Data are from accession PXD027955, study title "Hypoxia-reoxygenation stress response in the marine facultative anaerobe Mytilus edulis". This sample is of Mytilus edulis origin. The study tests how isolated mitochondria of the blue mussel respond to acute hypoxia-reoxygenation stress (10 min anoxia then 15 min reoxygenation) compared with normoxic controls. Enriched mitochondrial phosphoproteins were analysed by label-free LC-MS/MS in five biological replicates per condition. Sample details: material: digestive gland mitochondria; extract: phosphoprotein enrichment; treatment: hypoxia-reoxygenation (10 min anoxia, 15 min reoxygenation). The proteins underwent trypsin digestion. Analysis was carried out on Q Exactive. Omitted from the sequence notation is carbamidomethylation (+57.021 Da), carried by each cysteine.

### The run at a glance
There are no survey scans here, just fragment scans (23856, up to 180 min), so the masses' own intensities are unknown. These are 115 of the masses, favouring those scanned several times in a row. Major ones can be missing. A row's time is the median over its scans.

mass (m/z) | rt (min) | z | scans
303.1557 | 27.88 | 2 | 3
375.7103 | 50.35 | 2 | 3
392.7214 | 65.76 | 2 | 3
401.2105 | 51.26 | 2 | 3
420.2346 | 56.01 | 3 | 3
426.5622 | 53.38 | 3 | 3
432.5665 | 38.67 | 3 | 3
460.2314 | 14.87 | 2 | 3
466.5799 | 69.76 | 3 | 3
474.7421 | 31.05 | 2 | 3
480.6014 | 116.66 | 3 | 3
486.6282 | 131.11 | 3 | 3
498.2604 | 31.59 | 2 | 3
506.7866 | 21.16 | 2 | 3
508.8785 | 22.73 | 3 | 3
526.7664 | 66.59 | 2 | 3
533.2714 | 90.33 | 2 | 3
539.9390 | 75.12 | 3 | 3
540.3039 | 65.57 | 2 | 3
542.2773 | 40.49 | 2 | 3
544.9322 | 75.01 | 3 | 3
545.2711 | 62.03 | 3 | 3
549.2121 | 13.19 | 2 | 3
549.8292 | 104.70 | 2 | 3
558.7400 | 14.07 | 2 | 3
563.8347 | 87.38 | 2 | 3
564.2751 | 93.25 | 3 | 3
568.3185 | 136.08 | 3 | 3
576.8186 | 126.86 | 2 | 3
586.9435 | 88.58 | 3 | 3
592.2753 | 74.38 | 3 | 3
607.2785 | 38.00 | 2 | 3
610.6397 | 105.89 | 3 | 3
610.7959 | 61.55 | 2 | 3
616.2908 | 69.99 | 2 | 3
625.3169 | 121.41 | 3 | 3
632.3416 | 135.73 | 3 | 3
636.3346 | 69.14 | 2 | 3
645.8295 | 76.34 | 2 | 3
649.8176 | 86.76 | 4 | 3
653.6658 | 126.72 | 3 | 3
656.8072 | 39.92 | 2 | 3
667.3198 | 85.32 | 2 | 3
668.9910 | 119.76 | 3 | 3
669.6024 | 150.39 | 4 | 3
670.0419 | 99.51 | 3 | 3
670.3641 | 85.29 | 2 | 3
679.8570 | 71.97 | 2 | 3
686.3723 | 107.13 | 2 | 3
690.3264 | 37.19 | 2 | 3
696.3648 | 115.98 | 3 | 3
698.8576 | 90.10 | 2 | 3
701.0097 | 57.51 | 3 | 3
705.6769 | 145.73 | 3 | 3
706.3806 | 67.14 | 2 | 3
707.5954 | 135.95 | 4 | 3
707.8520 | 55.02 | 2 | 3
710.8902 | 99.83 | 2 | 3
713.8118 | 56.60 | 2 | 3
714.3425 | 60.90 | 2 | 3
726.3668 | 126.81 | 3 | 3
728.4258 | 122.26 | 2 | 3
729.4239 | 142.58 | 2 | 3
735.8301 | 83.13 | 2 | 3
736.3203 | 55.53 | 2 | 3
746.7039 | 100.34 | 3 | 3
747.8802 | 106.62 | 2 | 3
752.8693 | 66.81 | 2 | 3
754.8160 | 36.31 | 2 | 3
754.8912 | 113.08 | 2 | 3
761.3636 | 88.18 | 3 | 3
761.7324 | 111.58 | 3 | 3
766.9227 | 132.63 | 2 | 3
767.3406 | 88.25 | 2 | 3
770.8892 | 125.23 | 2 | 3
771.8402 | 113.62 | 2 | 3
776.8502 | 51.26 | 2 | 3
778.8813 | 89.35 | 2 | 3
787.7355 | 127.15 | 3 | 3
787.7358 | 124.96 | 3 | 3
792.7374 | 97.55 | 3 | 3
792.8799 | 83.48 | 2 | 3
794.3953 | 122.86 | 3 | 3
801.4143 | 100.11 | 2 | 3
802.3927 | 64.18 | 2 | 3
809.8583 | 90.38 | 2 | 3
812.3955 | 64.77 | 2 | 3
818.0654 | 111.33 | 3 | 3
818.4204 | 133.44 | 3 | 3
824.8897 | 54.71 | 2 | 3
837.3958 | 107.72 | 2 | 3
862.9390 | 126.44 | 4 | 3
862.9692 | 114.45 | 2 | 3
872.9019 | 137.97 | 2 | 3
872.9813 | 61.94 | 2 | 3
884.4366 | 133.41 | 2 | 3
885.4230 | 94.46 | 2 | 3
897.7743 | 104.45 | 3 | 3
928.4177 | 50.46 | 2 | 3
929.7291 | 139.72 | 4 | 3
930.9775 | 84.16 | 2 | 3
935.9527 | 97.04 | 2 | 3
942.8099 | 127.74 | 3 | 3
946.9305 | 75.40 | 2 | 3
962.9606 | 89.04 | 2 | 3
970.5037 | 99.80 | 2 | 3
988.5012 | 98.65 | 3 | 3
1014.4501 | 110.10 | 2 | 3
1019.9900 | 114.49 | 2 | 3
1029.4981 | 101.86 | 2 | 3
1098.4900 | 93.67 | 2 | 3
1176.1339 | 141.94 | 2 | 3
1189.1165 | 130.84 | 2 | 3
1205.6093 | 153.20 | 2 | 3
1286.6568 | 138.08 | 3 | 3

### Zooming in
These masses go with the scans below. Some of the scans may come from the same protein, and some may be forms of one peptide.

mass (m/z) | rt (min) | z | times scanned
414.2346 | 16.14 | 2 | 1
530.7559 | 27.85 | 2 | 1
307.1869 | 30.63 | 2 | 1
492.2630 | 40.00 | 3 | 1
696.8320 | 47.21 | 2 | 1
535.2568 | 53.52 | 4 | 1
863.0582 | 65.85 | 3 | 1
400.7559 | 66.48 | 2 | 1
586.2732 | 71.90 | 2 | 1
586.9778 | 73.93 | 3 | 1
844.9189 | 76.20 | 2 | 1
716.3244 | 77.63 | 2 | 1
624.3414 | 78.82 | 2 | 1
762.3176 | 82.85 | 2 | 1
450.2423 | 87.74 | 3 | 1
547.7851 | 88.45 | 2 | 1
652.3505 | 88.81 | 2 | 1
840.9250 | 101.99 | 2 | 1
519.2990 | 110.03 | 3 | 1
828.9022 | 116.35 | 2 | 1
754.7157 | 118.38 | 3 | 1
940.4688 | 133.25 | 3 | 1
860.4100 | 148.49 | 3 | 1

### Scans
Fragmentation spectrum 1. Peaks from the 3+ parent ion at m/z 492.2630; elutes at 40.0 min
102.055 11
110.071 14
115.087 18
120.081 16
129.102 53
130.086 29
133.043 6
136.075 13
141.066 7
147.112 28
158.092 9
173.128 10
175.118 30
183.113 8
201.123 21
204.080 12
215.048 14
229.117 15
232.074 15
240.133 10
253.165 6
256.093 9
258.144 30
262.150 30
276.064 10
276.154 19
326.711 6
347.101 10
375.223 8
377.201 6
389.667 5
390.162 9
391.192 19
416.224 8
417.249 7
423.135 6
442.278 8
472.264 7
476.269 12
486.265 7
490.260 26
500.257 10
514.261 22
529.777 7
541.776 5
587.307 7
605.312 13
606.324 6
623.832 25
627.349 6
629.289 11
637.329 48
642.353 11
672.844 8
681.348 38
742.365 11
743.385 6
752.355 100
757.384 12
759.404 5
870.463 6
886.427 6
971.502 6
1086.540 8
Interpreted peaks: 129.102 [y1-H2O], 681.348 [y11^2], 258.144 [y2-H2O], 130.086 [y1-NH3], 147.112 [y1], 623.832 [y10^2], 514.261 [internal-DLRE], 201.123 [a2], 276.154 [y2], 229.117 [b2], 605.312 [y5], 476.269 [y4], 742.365 [b6], 102.055 [imm E], 500.257 [b8^2], 375.223 [y3], 416.224 [y10^3], 587.307 [y5-H2O], 627.349 [b5], 870.463 [b7], 541.776 [b9-H2O^2]
Top candidate: LDLREDKETVEK
Certainty: 99%
Protein: RAC1 (MEDL_20068, A0A8S3RD06)

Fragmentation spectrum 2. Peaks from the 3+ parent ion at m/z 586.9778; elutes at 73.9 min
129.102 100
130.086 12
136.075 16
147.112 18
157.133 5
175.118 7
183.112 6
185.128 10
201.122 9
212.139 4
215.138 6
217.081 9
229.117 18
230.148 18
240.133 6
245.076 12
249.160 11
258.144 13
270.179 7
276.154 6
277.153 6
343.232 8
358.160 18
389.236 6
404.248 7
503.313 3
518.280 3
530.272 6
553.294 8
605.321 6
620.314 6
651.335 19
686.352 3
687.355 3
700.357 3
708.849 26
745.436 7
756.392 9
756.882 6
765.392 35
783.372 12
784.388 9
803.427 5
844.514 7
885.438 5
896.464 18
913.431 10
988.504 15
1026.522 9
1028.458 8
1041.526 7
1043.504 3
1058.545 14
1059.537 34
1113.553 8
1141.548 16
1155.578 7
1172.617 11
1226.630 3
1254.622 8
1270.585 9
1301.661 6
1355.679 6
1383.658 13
Interpreted peaks: 129.102 [y1-H2O], 765.392 [y13^2], 1059.537 [y9], 708.849 [y12^2], 651.335 [y11^2], 358.160 [internal-LDE], 147.112 [y1], 230.148 [b2], 988.504 [y8], 258.144 [y2-H2O], 130.086 [y1-NH3], 1172.617 [y10], 756.392 [y13-H2O^2], 343.232 [b3], 553.294 [y14^3], 1041.526 [y9-H2O], 389.236 [y3], 530.272 [y9^2], 276.154 [y2], 1301.661 [y11], 756.882 [y13-NH3^2], 803.427 [y6], 212.139 [b2-H2O], 518.280 [y4]
Top candidate: TKLDELANAREELEK
Certainty: 99%
Protein: SPTA (MEDL_68691, A0A8S3VJJ1)

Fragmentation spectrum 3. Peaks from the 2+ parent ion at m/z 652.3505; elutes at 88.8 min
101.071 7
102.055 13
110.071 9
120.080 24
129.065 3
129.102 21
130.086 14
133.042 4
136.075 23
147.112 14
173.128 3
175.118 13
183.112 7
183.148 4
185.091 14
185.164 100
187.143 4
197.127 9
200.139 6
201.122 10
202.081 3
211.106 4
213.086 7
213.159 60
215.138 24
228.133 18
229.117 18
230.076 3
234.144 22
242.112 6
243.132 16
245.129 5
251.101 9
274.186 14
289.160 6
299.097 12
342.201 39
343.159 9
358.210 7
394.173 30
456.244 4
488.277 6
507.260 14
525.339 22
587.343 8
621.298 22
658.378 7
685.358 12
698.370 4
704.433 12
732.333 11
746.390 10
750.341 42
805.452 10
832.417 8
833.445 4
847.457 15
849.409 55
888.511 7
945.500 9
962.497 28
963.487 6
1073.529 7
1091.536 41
Interpreted peaks: 185.164 [a2], 213.159 [b2], 849.409 [y7], 750.341 [y6], 1091.536 [y9], 342.201 [b3], 394.173 [y3], 962.497 [y8], 215.138 [internal-EI-CO], 234.144 [y2], 621.298 [y5], 129.102 [y1-H2O], 229.117 [internal-VE], 228.133 [internal-NL], 243.132 [internal-EI], 507.260 [y4], 147.112 [y1], 130.086 [y1-NH3], 102.055 [imm E], 732.333 [y6-H2O], 201.122 [internal-VE-CO], 343.159 [internal-VEN], 1073.529 [y9-H2O], 200.139 [internal-NL-CO], 456.244 [internal-IVEN], 133.042 [imm C(cam)], 211.106 [internal-VE-H2O]
Top candidate: LVEIVENLCSK
Certainty: 99%
Protein: protein disulfide-isomerase (MEDL_13884, A0A8S3QWD7)

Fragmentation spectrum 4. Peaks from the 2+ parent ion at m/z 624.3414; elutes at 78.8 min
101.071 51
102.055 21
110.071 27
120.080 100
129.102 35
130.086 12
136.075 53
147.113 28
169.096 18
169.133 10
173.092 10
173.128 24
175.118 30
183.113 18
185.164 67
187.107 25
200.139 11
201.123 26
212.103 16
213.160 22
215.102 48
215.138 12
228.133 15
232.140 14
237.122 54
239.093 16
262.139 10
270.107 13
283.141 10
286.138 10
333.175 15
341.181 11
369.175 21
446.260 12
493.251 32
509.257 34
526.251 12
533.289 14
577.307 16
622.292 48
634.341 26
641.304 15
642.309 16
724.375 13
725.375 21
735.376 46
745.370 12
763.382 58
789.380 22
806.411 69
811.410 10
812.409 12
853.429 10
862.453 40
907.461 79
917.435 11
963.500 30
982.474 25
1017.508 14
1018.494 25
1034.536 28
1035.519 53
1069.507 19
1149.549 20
Interpreted peaks: 120.080 [imm F], 907.461 [y8], 806.411 [y7], 185.164 [a2], 1035.519 [y9], 101.071 [imm Q], 622.292 [y5], 735.376 [y6], 509.257 [y9-H2O^2], 493.251 [y4], 175.118 [y1], 1018.494 [y9-NH3], 789.380 [y7-NH3], 213.160 [b2], 102.055 [imm E], 232.140 [y2], 1017.508 [y9-H2O]
Top candidate: LVQTALENFGR
Certainty: 99%
Protein: Peroxisomal multifunctional enzyme type 2 (MEDL_66779, A0A8S3VDI8)
Probable second peptide in the scan: VDATVETSLGEK (2+), giving 147.113 [y1], 215.102 [b2], 286.138 [b3], 333.175 [y3], 446.260 [y4], 533.289 [y5], 634.341 [y6], 763.382 [y7], 862.453 [y8], 963.500 [y9], 1034.536 [y10]

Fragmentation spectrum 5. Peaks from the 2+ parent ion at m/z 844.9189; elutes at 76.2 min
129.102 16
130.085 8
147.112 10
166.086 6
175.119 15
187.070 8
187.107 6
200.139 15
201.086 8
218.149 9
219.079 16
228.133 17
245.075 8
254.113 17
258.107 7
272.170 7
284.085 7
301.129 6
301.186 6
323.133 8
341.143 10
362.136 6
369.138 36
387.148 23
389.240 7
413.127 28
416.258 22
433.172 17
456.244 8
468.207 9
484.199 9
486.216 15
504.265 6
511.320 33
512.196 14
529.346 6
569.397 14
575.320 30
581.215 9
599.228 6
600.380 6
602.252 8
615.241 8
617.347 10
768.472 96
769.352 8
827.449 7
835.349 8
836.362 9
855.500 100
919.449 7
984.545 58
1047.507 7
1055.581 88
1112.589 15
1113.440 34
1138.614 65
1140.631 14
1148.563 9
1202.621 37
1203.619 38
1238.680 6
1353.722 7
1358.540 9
Interpreted peaks: no assignments
Top candidate: unknown

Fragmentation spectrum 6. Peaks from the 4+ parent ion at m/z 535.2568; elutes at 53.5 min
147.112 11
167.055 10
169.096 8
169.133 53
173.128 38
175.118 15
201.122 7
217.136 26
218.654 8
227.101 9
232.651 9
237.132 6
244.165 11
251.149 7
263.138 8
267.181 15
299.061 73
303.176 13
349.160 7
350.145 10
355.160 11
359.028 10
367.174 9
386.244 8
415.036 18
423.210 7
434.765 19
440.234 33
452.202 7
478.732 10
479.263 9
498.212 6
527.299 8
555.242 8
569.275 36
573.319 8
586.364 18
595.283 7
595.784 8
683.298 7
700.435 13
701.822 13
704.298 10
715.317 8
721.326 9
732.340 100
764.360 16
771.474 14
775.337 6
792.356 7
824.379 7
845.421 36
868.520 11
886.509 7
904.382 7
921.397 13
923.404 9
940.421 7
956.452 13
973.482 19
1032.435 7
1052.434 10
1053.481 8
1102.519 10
Interpreted peaks: 732.340 [y5], 845.421 [y6], 569.275 [y4], 440.234 [y3], 217.136 [a2], 973.482 [y7], 764.360 [y12^2], 175.118 [y1], 303.176 [y2], 956.452 [y7-NH3], 355.160 [internal-PEQ], 1102.519 [y8], 478.732 [y7-NH3^2], 715.317 [y5-NH3], 555.242 [internal-PEQAE], 824.379 [y13-NH3^2], 683.298 [internal-PEQAEQ], 423.210 [y6^2], 498.212 [internal-MQTH]
Top candidate: LMQTHPEQAEQIYEHQR
Certainty: 99%
Protein: SPTA (MEDL_68691, A0A8S3VJJ1)

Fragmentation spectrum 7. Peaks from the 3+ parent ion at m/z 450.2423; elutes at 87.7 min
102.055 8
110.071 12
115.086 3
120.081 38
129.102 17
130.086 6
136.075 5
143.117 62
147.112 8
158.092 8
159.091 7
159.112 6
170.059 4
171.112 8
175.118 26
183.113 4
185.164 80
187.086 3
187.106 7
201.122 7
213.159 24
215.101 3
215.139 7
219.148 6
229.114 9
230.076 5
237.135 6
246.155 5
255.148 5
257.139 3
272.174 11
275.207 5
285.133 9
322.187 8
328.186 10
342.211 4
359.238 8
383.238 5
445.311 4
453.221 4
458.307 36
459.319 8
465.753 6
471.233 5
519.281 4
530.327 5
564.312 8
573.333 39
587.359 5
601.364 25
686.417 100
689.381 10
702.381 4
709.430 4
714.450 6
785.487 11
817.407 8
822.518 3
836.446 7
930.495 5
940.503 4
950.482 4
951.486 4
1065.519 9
Interpreted peaks: 143.117 [a2], 120.081 [imm F], 129.102 [y1-H2O], 689.381 [y6], 1065.519 [y9], 102.055 [imm E], 147.112 [y1], 171.112 [b2], 836.446 [y7], 130.086 [y1-NH3], 275.207 [y2], 445.311 [y4], 951.486 [y8 isotope], 950.482 [y8]
Top candidate: GIIDNFDEGLKK
Certainty: 99%
Protein: protein disulfide-isomerase (MEDL_13884, A0A8S3QWD7)
Probable second peptide in the scan: LVLDVIAR (2+), giving 175.118 [y1], 213.159 [b2], 246.155 [y2], 359.238 [y3], 458.307 [y4], 573.333 [y5], 686.417 [y6], 785.487 [y7]

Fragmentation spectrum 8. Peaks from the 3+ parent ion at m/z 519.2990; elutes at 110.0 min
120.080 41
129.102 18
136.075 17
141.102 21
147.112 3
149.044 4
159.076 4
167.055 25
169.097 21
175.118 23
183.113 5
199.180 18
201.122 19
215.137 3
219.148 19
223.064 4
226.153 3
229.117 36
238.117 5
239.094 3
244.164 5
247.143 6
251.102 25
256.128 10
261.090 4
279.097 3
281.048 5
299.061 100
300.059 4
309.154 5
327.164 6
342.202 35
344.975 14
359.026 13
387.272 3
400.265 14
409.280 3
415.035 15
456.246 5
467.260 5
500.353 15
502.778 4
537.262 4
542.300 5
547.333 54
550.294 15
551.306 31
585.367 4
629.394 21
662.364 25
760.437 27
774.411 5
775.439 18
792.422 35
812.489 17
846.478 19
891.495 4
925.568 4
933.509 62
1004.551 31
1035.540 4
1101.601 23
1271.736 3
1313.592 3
Interpreted peaks: 933.509 [y8], 547.333 [y4], 120.080 [imm F], 229.117 [b2], 342.202 [b3], 1004.551 [y9], 551.306 [y10^2], 662.364 [y5], 175.118 [y1], 1101.601 [y10], 141.102 [internal-PA-CO], 169.097 [internal-PA], 201.122 [a2], 846.478 [y7], 775.439 [y6], 400.265 [y3], 256.128 [internal-PAS], 327.164 [internal-PASA], 542.300 [y10-H2O^2], 467.260 [y8^2], 238.117 [internal-PAS-H2O], 159.076 [internal-AS], 502.778 [y9^2], 226.153 [internal-PK]
Top candidate: LDLIPASALDFPKR
Certainty: 99%
Protein: Potassium channel subfamily K member 9,Potassium channel subfamily K member 10,Potassium channel subfamily K member 16 (MEDL_19329, A0A8S3RDV3)

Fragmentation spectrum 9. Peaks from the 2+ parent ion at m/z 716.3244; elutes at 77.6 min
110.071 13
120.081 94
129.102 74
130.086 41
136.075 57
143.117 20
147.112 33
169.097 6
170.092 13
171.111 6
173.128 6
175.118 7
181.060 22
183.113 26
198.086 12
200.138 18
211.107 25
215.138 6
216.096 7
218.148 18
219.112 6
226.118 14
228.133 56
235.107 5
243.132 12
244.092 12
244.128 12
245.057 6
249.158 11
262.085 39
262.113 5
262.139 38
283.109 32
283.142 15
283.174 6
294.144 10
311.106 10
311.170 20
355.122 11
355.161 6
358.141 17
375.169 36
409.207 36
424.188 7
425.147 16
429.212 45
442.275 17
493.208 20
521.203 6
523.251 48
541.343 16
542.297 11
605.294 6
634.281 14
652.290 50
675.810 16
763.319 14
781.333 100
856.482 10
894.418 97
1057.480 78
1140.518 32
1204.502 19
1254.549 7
Interpreted peaks: no assignments
Top candidate: none found

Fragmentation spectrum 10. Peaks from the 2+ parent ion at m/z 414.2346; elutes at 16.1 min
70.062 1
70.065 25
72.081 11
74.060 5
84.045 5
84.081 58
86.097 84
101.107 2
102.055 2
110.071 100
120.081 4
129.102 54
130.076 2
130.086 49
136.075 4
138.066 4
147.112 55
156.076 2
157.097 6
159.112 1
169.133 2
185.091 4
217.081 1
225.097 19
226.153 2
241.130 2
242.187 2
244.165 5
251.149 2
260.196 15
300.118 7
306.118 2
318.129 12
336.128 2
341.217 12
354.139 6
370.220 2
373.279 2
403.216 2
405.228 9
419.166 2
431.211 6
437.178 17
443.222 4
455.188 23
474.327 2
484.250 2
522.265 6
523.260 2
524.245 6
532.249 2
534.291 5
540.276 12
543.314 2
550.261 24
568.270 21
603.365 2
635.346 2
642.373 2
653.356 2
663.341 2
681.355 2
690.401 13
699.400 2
Interpreted peaks: 110.071 [imm H], 86.097 [imm L/I], 84.081 [imm K-NH3], 147.112 [y1], 129.102 [y1-H2O], 130.086 [y1-NH3], 550.261 [b5-H2O], 455.188 [b4], 568.270 [b5], 225.097 [b2], 437.178 [b4-H2O], 260.196 [y2], 690.401 [y6], 540.276 [a5], 318.129 [internal-SET], 405.228 [p-H2O^2], 300.118 [internal-SET-H2O], 354.139 [b3], 431.211 [internal-SETL], 84.045 [imm E-H2O], 74.060 [imm T], 681.355 [b6], 101.107 [imm K], 663.341 [b6-H2O], 242.187 [y2-H2O], 373.279 [y3], 102.055 [imm E], 653.356 [a6], 336.128 [b3-H2O], 603.365 [y5], 474.327 [y4], 217.081 [internal-SE]
Top candidate: HSETLLK
Certainty: 99%
Protein: Potassium channel subfamily K member 9,Potassium channel subfamily K member 10,Potassium channel subfamily K member 16 (MEDL_19329, A0A8S3RDV3)

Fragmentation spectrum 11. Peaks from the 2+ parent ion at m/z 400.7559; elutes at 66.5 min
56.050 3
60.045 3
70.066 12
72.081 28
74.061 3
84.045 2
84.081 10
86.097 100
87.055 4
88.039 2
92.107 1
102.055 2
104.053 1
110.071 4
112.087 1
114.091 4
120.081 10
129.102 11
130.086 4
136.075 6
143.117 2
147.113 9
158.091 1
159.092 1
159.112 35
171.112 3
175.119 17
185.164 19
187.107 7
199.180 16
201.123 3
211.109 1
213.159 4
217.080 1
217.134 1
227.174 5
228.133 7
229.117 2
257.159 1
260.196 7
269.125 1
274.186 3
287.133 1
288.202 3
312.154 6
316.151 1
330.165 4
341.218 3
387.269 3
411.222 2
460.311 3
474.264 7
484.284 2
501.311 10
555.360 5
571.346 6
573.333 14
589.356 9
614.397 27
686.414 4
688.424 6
Interpreted peaks: 86.097 [imm L/I], 159.112 [a2], 72.081 [imm V], 614.397 [y5], 185.164 [internal-VL-CO], 175.119 [y1], 501.311 [y4], 187.107 [b2], 228.133 [internal-LN], 87.055 [imm N], 213.159 [internal-VL], 341.218 [internal-LNL], 387.269 [y3], 274.186 [y2], 60.045 [a1], 484.284 [y4-NH3], 112.087 [imm R-NH3], 257.159 [y2-NH3], 158.091 [y1-NH3]
Top candidate: SVLNLVR
Certainty: 80%
Protein: PPM1E (MEDL_40668, A0A8S3T1Q7), if the peptide is right

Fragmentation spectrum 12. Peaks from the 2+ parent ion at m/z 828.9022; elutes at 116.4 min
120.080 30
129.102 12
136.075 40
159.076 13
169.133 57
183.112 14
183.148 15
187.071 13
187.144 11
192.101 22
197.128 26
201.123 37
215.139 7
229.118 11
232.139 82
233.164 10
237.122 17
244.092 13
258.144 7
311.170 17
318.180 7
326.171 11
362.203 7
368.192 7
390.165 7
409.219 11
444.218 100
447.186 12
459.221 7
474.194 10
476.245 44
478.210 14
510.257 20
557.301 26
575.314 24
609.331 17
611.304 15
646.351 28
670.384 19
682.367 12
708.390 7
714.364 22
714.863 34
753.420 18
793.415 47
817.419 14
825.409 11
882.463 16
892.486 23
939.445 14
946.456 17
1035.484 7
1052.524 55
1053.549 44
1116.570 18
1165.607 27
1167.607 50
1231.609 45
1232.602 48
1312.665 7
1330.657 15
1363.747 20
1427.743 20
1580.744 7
Interpreted peaks: 1052.524 [y9], 793.415 [y7], 476.245 [y4], 120.080 [imm F], 646.351 [y6], 1165.607 [y10], 557.301 [y5-H2O], 575.314 [y5], 892.486 [y8], 478.210 [internal-GFLC], 244.092 [internal-GEG], 159.076 [b2], 129.102 [y1-H2O], 474.194 [b5-H2O], 318.180 [internal-GFL], 1312.665 [y11], 459.221 [y4-NH3], 362.203 [y3], 1035.484 [y9-NH3]
Top candidate: TGEGFLCVFAVNNTK
Certainty: 99%
Protein: small monomeric GTPase (MEDL_38439, A0A8S3T476)
Probable second peptide in the scan: EVPVNGLEM(+15.99)LLPDGR (2+), giving 229.118 [b2], 232.139 [y2], 326.171 [b3], 444.218 [y4], 670.384 [y6], 817.419 [y7], 1116.570 [y10]

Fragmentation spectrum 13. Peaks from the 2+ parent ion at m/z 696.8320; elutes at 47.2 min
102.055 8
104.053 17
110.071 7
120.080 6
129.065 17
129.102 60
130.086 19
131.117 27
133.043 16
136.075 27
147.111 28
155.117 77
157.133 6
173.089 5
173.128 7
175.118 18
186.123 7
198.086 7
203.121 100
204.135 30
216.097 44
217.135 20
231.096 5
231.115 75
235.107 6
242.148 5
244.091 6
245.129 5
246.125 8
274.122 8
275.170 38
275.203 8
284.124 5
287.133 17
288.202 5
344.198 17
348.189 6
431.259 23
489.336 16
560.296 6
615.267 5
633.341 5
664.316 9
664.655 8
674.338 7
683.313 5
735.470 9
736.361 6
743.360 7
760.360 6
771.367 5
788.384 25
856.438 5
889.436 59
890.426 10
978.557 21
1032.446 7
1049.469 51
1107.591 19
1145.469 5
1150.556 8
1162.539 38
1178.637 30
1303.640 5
Interpreted peaks: 203.121 [a2], 231.115 [b2], 129.102 [y1-H2O], 889.436 [y9], 1049.469 [y10], 1162.539 [y11], 275.170 [y3], 204.135 [y2], 147.111 [y1], 788.384 [y8], 431.259 [y5], 217.135 [internal-ML-CO], 130.086 [y1-NH3], 104.053 [imm M], 129.065 [internal-AG], 344.198 [b3], 133.043 [imm C(cam)], 274.122 [internal-LC], 102.055 [imm E], 246.125 [internal-LC-CO], 674.338 [y7], 186.123 [y2-H2O], 1032.446 [y10-NH3], 560.296 [y6], 244.091 [internal-NE], 245.129 [internal-ML], 771.367 [y8-NH3]
Top candidate: VMLCTNNEGVAGK
Certainty: 99%
Protein: Solute carrier family 12 member 9 (MEDL_60315, A0A8S3UWA3)
Probable second peptide in the scan: TNAENEFVTIKK (2+), giving 216.097 [b2], 287.133 [b3], 489.336 [y4], 735.470 [y6], 978.557 [y8], 1178.637 [y10]

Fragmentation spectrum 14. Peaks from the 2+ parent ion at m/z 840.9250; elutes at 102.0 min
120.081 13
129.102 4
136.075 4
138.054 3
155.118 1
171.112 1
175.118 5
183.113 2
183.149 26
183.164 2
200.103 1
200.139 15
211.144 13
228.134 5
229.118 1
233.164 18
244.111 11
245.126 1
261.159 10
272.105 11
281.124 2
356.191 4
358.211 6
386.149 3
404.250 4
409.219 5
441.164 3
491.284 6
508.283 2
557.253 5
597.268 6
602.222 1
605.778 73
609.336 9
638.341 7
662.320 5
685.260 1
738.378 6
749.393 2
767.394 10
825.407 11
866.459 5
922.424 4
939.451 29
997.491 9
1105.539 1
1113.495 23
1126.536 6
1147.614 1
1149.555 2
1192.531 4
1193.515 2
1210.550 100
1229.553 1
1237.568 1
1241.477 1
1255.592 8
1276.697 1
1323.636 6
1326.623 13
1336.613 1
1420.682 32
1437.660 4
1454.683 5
Interpreted peaks: no assignments
Top candidate: no peptide assigned
A peptide near this m/z would explain some peaks: NIQAEEMVEFSSGLK (2+), giving 228.134 [b2], 356.191 [b3], 404.250 [y4], 491.284 [y5], 767.394 [y7], 866.459 [y8], 1255.592 [y11], 1326.623 [y12], 1454.683 [y13]

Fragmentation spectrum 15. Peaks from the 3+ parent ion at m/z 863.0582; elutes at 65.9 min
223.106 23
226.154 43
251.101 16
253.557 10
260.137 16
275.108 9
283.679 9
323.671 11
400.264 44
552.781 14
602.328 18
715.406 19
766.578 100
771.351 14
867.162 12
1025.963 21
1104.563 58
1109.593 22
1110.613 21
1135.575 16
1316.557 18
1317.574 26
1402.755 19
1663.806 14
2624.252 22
Interpreted peaks: 1104.563 [y10], 400.264 [y3], 223.106 [a2], 715.406 [y6], 602.328 [y5], 251.101 [b2], 552.781 [y10^2]
Top candidate: SYTWSGENESENVSQSSISDKPR
Certainty: 60%
Protein: SH3 domain-containing protein (MEDL_42683, A0A8S3TFF4), if the peptide is right

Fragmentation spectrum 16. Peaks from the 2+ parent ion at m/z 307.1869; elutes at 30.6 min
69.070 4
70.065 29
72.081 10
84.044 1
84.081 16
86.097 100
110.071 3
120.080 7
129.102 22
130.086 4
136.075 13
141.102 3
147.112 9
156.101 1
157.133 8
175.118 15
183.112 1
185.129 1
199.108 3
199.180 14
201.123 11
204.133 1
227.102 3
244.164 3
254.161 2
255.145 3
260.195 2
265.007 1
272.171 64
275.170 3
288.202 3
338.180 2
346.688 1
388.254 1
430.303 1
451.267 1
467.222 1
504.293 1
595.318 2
Interpreted peaks: no assignments
Top candidate: no peptide assigned

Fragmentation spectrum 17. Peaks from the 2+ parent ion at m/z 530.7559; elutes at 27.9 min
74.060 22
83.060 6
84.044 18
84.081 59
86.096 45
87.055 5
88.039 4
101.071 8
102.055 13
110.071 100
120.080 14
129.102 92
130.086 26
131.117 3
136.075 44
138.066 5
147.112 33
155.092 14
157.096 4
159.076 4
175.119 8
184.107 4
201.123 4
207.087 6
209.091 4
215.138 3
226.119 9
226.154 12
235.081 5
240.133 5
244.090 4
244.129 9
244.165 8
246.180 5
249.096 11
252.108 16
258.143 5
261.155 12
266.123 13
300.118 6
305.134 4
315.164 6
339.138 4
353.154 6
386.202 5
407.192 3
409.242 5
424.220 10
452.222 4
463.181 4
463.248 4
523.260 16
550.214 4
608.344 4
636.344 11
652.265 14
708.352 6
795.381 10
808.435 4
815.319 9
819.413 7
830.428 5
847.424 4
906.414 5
Interpreted peaks: 110.071 [imm H], 129.102 [y1-H2O], 84.081 [imm K-NH3], 136.075 [imm Y], 147.112 [y1], 130.086 [y1-NH3], 84.044 [imm Q-NH3], 652.265 [b6], 266.123 [b2], 249.096 [b2-NH3], 795.381 [y7], 815.319 [b7], 101.071 [imm Q], 708.352 [y6], 300.118 [internal-PSD], 353.154 [b3], 409.242 [y3], 906.414 [y8-NH3], 246.180 [y2], 463.181 [internal-PSDY], 88.039 [imm D]
Top candidate: HQSPSDYVK
Certainty: 99%
Protein: Solute carrier family 12 member 9 (MEDL_60315, A0A8S3UWA3)

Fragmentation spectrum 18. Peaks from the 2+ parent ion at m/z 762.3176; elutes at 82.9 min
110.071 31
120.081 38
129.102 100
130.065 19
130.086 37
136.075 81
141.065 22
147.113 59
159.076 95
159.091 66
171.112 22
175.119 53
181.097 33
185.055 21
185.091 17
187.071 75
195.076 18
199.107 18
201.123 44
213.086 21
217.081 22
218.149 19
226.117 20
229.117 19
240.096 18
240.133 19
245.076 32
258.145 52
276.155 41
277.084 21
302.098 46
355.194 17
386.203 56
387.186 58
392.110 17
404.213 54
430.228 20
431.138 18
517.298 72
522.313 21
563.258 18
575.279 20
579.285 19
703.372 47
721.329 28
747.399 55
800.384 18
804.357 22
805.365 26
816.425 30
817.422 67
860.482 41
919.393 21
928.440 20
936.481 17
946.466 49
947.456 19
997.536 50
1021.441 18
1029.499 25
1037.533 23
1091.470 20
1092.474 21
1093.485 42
Interpreted peaks: 129.102 [y1-H2O], 159.076 [a2], 187.071 [b2], 517.298 [y4], 817.422 [y6], 159.091 [imm W], 147.113 [y1], 387.186 [y3-NH3], 386.203 [y3-H2O], 404.213 [y3], 258.145 [y2-H2O], 946.466 [y7], 703.372 [y5], 302.098 [b3], 1093.485 [y8], 276.155 [y2], 130.086 [y1-NH3], 245.076 [internal-DE], 1029.499 [y8-CH4SO], 217.081 [internal-DE-CO], 277.084 [internal-EM(+15.99)], 928.440 [y7-H2O], 431.138 [b4], 800.384 [y6-NH3], 392.110 [internal-DEM(+15.99)]
Top candidate: DADEM(+15.99)ENWLQEK
Certainty: 99%
Protein: SPTA (MEDL_68691, A0A8S3VJJ1)

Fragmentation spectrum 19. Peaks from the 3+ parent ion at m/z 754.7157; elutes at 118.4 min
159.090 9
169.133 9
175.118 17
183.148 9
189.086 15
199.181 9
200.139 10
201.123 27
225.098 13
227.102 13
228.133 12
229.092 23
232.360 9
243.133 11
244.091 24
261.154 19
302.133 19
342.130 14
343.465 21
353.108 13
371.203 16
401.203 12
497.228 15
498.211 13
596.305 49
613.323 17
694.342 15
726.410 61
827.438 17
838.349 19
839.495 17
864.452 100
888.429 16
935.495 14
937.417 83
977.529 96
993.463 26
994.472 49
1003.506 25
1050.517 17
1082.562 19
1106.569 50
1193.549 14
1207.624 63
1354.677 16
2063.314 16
Interpreted peaks: 937.417 [b9], 726.410 [y6], 596.305 [b6], 613.323 [y5], 839.495 [y7], 1050.517 [b10], 371.203 [y3], 888.429 [y15-H2O^2], 342.130 [internal-PED], 169.133 [a2]
Top candidate: VPVGDQPEDIEDQIIELSHK with an M+1 precursor
Certainty: 90%
Protein: dynamin GTPase (MEDL_19469, A0A8S3RA14)

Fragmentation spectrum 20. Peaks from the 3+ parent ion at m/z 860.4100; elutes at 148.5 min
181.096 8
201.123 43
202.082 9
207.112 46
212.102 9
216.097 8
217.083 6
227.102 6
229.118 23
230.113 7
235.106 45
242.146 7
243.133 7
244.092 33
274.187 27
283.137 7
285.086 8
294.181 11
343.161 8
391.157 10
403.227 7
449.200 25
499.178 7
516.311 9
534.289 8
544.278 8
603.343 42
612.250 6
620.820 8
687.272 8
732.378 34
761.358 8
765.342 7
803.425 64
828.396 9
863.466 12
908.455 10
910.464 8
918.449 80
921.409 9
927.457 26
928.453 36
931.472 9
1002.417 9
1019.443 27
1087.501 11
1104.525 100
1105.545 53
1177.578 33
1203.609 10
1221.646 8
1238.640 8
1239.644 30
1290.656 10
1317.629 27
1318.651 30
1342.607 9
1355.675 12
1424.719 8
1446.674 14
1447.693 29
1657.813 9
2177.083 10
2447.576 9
Interpreted peaks: 1104.525 [y9], 918.449 [y8], 803.425 [y7], 201.123 [a2], 603.343 [y5], 732.378 [y6], 244.092 [internal-DQ], 274.187 [y2], 1317.629 [y12], 1019.443 [b9], 229.118 [b2], 1446.674 [y13], 1087.501 [y9-NH3], 1203.609 [y10], 391.157 [internal-DQF], 516.311 [y4], 1002.417 [b9-NH3], 202.082 [internal-NS], 216.097 [internal-SQ], 343.161 [b3], 243.133 [internal-IE], 403.227 [y3], 612.250 [b6-NH3], 217.083 [internal-ES]
Top candidate: DLNSQADQFIEGGVWDAESLEVR with an M+1 precursor
Certainty: 99%
Protein: SPTA (MEDL_68691, A0A8S3VJJ1)

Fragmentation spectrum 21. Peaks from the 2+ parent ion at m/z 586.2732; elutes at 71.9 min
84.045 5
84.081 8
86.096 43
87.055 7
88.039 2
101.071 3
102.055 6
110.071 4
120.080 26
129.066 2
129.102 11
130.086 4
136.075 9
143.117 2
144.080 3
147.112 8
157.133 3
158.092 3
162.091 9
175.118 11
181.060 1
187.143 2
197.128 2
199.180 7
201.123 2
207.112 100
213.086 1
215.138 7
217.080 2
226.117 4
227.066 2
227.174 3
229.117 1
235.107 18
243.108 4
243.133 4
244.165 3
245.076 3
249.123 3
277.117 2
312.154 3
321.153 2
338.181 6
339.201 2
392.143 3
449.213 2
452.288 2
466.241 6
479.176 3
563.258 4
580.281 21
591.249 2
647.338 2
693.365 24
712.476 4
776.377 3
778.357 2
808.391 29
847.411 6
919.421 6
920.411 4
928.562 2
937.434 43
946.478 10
Interpreted peaks: 207.112 [a2], 86.096 [imm L/I], 937.434 [y7], 808.391 [y6], 120.080 [imm F], 693.365 [y5], 580.281 [y4], 235.107 [b2], 175.118 [y1], 136.075 [imm Y], 87.055 [imm N], 338.181 [y2], 919.421 [y7-H2O], 102.055 [imm E], 466.241 [y3], 84.045 [imm E-H2O], 920.411 [y7-NH3], 563.258 [y4-NH3], 243.108 [internal-NQ], 249.123 [internal-FE-CO], 479.176 [b4], 245.076 [internal-ED], 101.071 [imm Q], 158.092 [y1-NH3], 392.143 [internal-FED], 321.153 [y2-NH3], 201.123 [internal-DI-CO], 277.117 [internal-FE], 449.213 [y3-NH3], 227.066 [internal-ED-H2O], 88.039 [imm D], 217.080 [internal-ED-CO], 229.117 [internal-DI]
Top candidate: SFEDINQYR
Certainty: 99%
Protein: small monomeric GTPase (MEDL_38439, A0A8S3T476)

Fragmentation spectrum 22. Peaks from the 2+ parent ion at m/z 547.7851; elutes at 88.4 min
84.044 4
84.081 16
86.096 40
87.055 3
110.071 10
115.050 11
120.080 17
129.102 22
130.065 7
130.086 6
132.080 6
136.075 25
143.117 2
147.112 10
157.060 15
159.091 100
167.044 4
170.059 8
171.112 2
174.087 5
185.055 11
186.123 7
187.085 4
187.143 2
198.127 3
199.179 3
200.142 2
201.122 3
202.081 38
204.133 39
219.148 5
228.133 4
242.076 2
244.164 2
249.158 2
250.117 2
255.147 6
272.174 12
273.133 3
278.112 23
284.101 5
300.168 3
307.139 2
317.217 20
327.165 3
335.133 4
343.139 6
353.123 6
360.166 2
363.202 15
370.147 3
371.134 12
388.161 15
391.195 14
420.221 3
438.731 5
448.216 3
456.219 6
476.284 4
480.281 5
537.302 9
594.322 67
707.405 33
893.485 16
Interpreted peaks: 159.091 [imm W], 594.322 [y6], 86.096 [imm L/I], 204.133 [y2], 202.081 [b2], 707.405 [y7], 136.075 [imm Y], 278.112 [internal-GGY], 129.102 [y1-H2O], 317.217 [y3], 893.485 [y8], 84.081 [imm K-NH3], 388.161 [b3], 391.195 [internal-LGGY], 371.134 [b3-NH3], 272.174 [internal-WL-CO], 185.055 [b2-NH3], 115.050 [internal-GG], 147.112 [y1], 537.302 [y5], 186.123 [y2-H2O], 130.086 [y1-NH3], 174.087 [a2], 480.281 [y4], 438.731 [y8-NH3^2], 228.133 [internal-LGG], 300.168 [internal-WL], 87.055 [imm N], 370.147 [b3-H2O], 143.117 [internal-LG-CO], 360.166 [a3], 171.112 [internal-LG]
Top candidate: SNWLGGYIGK
Certainty: 99%
Protein: Potassium channel subfamily K member 9,Potassium channel subfamily K member 10,Potassium channel subfamily K member 16 (MEDL_19329, A0A8S3RDV3)

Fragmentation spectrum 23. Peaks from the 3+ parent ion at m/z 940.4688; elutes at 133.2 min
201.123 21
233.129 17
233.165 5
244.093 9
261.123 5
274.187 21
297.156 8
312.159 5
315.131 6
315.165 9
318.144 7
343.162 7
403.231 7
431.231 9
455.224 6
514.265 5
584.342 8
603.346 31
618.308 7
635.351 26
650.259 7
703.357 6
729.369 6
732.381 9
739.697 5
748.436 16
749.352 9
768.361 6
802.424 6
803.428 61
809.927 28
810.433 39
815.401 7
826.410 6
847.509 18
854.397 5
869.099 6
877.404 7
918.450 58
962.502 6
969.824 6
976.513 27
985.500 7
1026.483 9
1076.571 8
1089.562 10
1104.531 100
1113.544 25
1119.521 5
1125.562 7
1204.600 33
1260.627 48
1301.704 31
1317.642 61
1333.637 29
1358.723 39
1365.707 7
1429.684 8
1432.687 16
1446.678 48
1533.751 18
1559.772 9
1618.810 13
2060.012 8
Interpreted peaks: 1104.531 [y9], 1317.642 [y12], 803.428 [y7], 918.450 [y8], 1260.627 [b11], 1446.678 [y13], 603.346 [y5], 1113.544 [b10], 201.123 [internal-SL], 274.187 [y2], 1559.772 [b14], 732.381 [y6], 315.165 [internal-LNS], 244.093 [internal-DQ], 297.156 [internal-LNS-H2O], 1429.684 [y13-NH3], 584.342 [b5], 403.231 [y3], 985.500 [b9], 343.162 [internal-DLN], 315.131 [internal-QAD]
Top candidate: IKDLNSQADQFIEGGVWDAESLEVR
Certainty: 99%
Protein: SPTA (MEDL_68691, A0A8S3VJJ1)
Probable second peptide in the scan: YVPYGPVEEVLPYLSR (2+), giving 635.351 [y5], 748.436 [y6], 847.509 [y7], 1301.704 [y11], 1358.723 [y12]

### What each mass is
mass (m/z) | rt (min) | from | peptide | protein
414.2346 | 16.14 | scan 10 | HSETLLK | Potassium channel subfamily K member 9,Potassium channel subfamily K member 10,Potassium channel subfamily K member 16 (A0A8S3RDV3)
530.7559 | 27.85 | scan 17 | HQSPSDYVK | Solute carrier family 12 member 9 (A0A8S3UWA3)
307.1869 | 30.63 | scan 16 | not assigned | -
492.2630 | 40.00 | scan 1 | LDLREDKETVEK | RAC1 (A0A8S3RD06)
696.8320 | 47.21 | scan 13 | VMLCTNNEGVAGK | Solute carrier family 12 member 9 (A0A8S3UWA3)
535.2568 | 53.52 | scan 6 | LMQTHPEQAEQIYEHQR | SPTA (A0A8S3VJJ1)
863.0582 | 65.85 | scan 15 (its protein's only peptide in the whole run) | SYTWSGENESENVSQSSISDKPR (uncertain) | SH3 domain-containing protein (A0A8S3TFF4), if the peptide is right (rests on one peptide)
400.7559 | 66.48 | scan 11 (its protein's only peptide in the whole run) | SVLNLVR (uncertain) | PPM1E (A0A8S3T1Q7), if the peptide is right (rests on one peptide)
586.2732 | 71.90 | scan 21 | SFEDINQYR | small monomeric GTPase (A0A8S3T476)
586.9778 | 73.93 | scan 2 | TKLDELANAREELEK | SPTA (A0A8S3VJJ1)
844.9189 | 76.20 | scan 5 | not assigned | -
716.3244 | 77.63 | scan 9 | not assigned | -
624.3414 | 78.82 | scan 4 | LVQTALENFGR | Peroxisomal multifunctional enzyme type 2 (A0A8S3VDI8)
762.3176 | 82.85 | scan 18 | DADEM(+15.99)ENWLQEK | SPTA (A0A8S3VJJ1)
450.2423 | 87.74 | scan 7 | GIIDNFDEGLKK | protein disulfide-isomerase (A0A8S3QWD7)
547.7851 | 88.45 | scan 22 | SNWLGGYIGK | Potassium channel subfamily K member 9,Potassium channel subfamily K member 10,Potassium channel subfamily K member 16 (A0A8S3RDV3)
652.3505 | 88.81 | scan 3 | LVEIVENLCSK | protein disulfide-isomerase (A0A8S3QWD7)
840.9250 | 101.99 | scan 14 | not assigned | -
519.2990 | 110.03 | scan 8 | LDLIPASALDFPKR | Potassium channel subfamily K member 9,Potassium channel subfamily K member 10,Potassium channel subfamily K member 16 (A0A8S3RDV3)
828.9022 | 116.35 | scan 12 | TGEGFLCVFAVNNTK | small monomeric GTPase (A0A8S3T476)
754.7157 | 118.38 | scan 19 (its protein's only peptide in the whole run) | VPVGDQPEDIEDQIIELSHK with an M+1 precursor | dynamin GTPase (A0A8S3RA14) (rests on one peptide)
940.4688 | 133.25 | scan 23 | IKDLNSQADQFIEGGVWDAESLEVR | SPTA (A0A8S3VJJ1)
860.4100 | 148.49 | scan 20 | DLNSQADQFIEGGVWDAESLEVR with an M+1 precursor | SPTA (A0A8S3VJJ1)

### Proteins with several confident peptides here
- Scans 2, 6, 18, 20 and 23: 5 peptides of SPTA (MEDL_68691, A0A8S3VJJ1). These scans cover residues 1277-1293, 1381-1395, 1462-1473 and 1593-1617 of its 1787 residues.
- Scans 3 and 7: 2 peptides of protein disulfide-isomerase (MEDL_13884, A0A8S3QWD7). These scans cover residues 30-41 and 69-79 of its 405 residues.
- Scans 8, 10 and 22: 3 peptides of Potassium channel subfamily K member 9,Potassium channel subfamily K member 10,Potassium channel subfamily K member 16 (MEDL_19329, A0A8S3RDV3). These scans cover residues 67-80, 88-94 and 236-245 of its 568 residues.
- Scans 12 and 21: 2 peptides of small monomeric GTPase (MEDL_38439, A0A8S3T476). These scans cover residues 78-101 of its 188 residues.
- Scans 13 and 17: 2 peptides of Solute carrier family 12 member 9 (MEDL_60315, A0A8S3UWA3). These scans cover residues 717-725 and 804-816 of its 852 residues.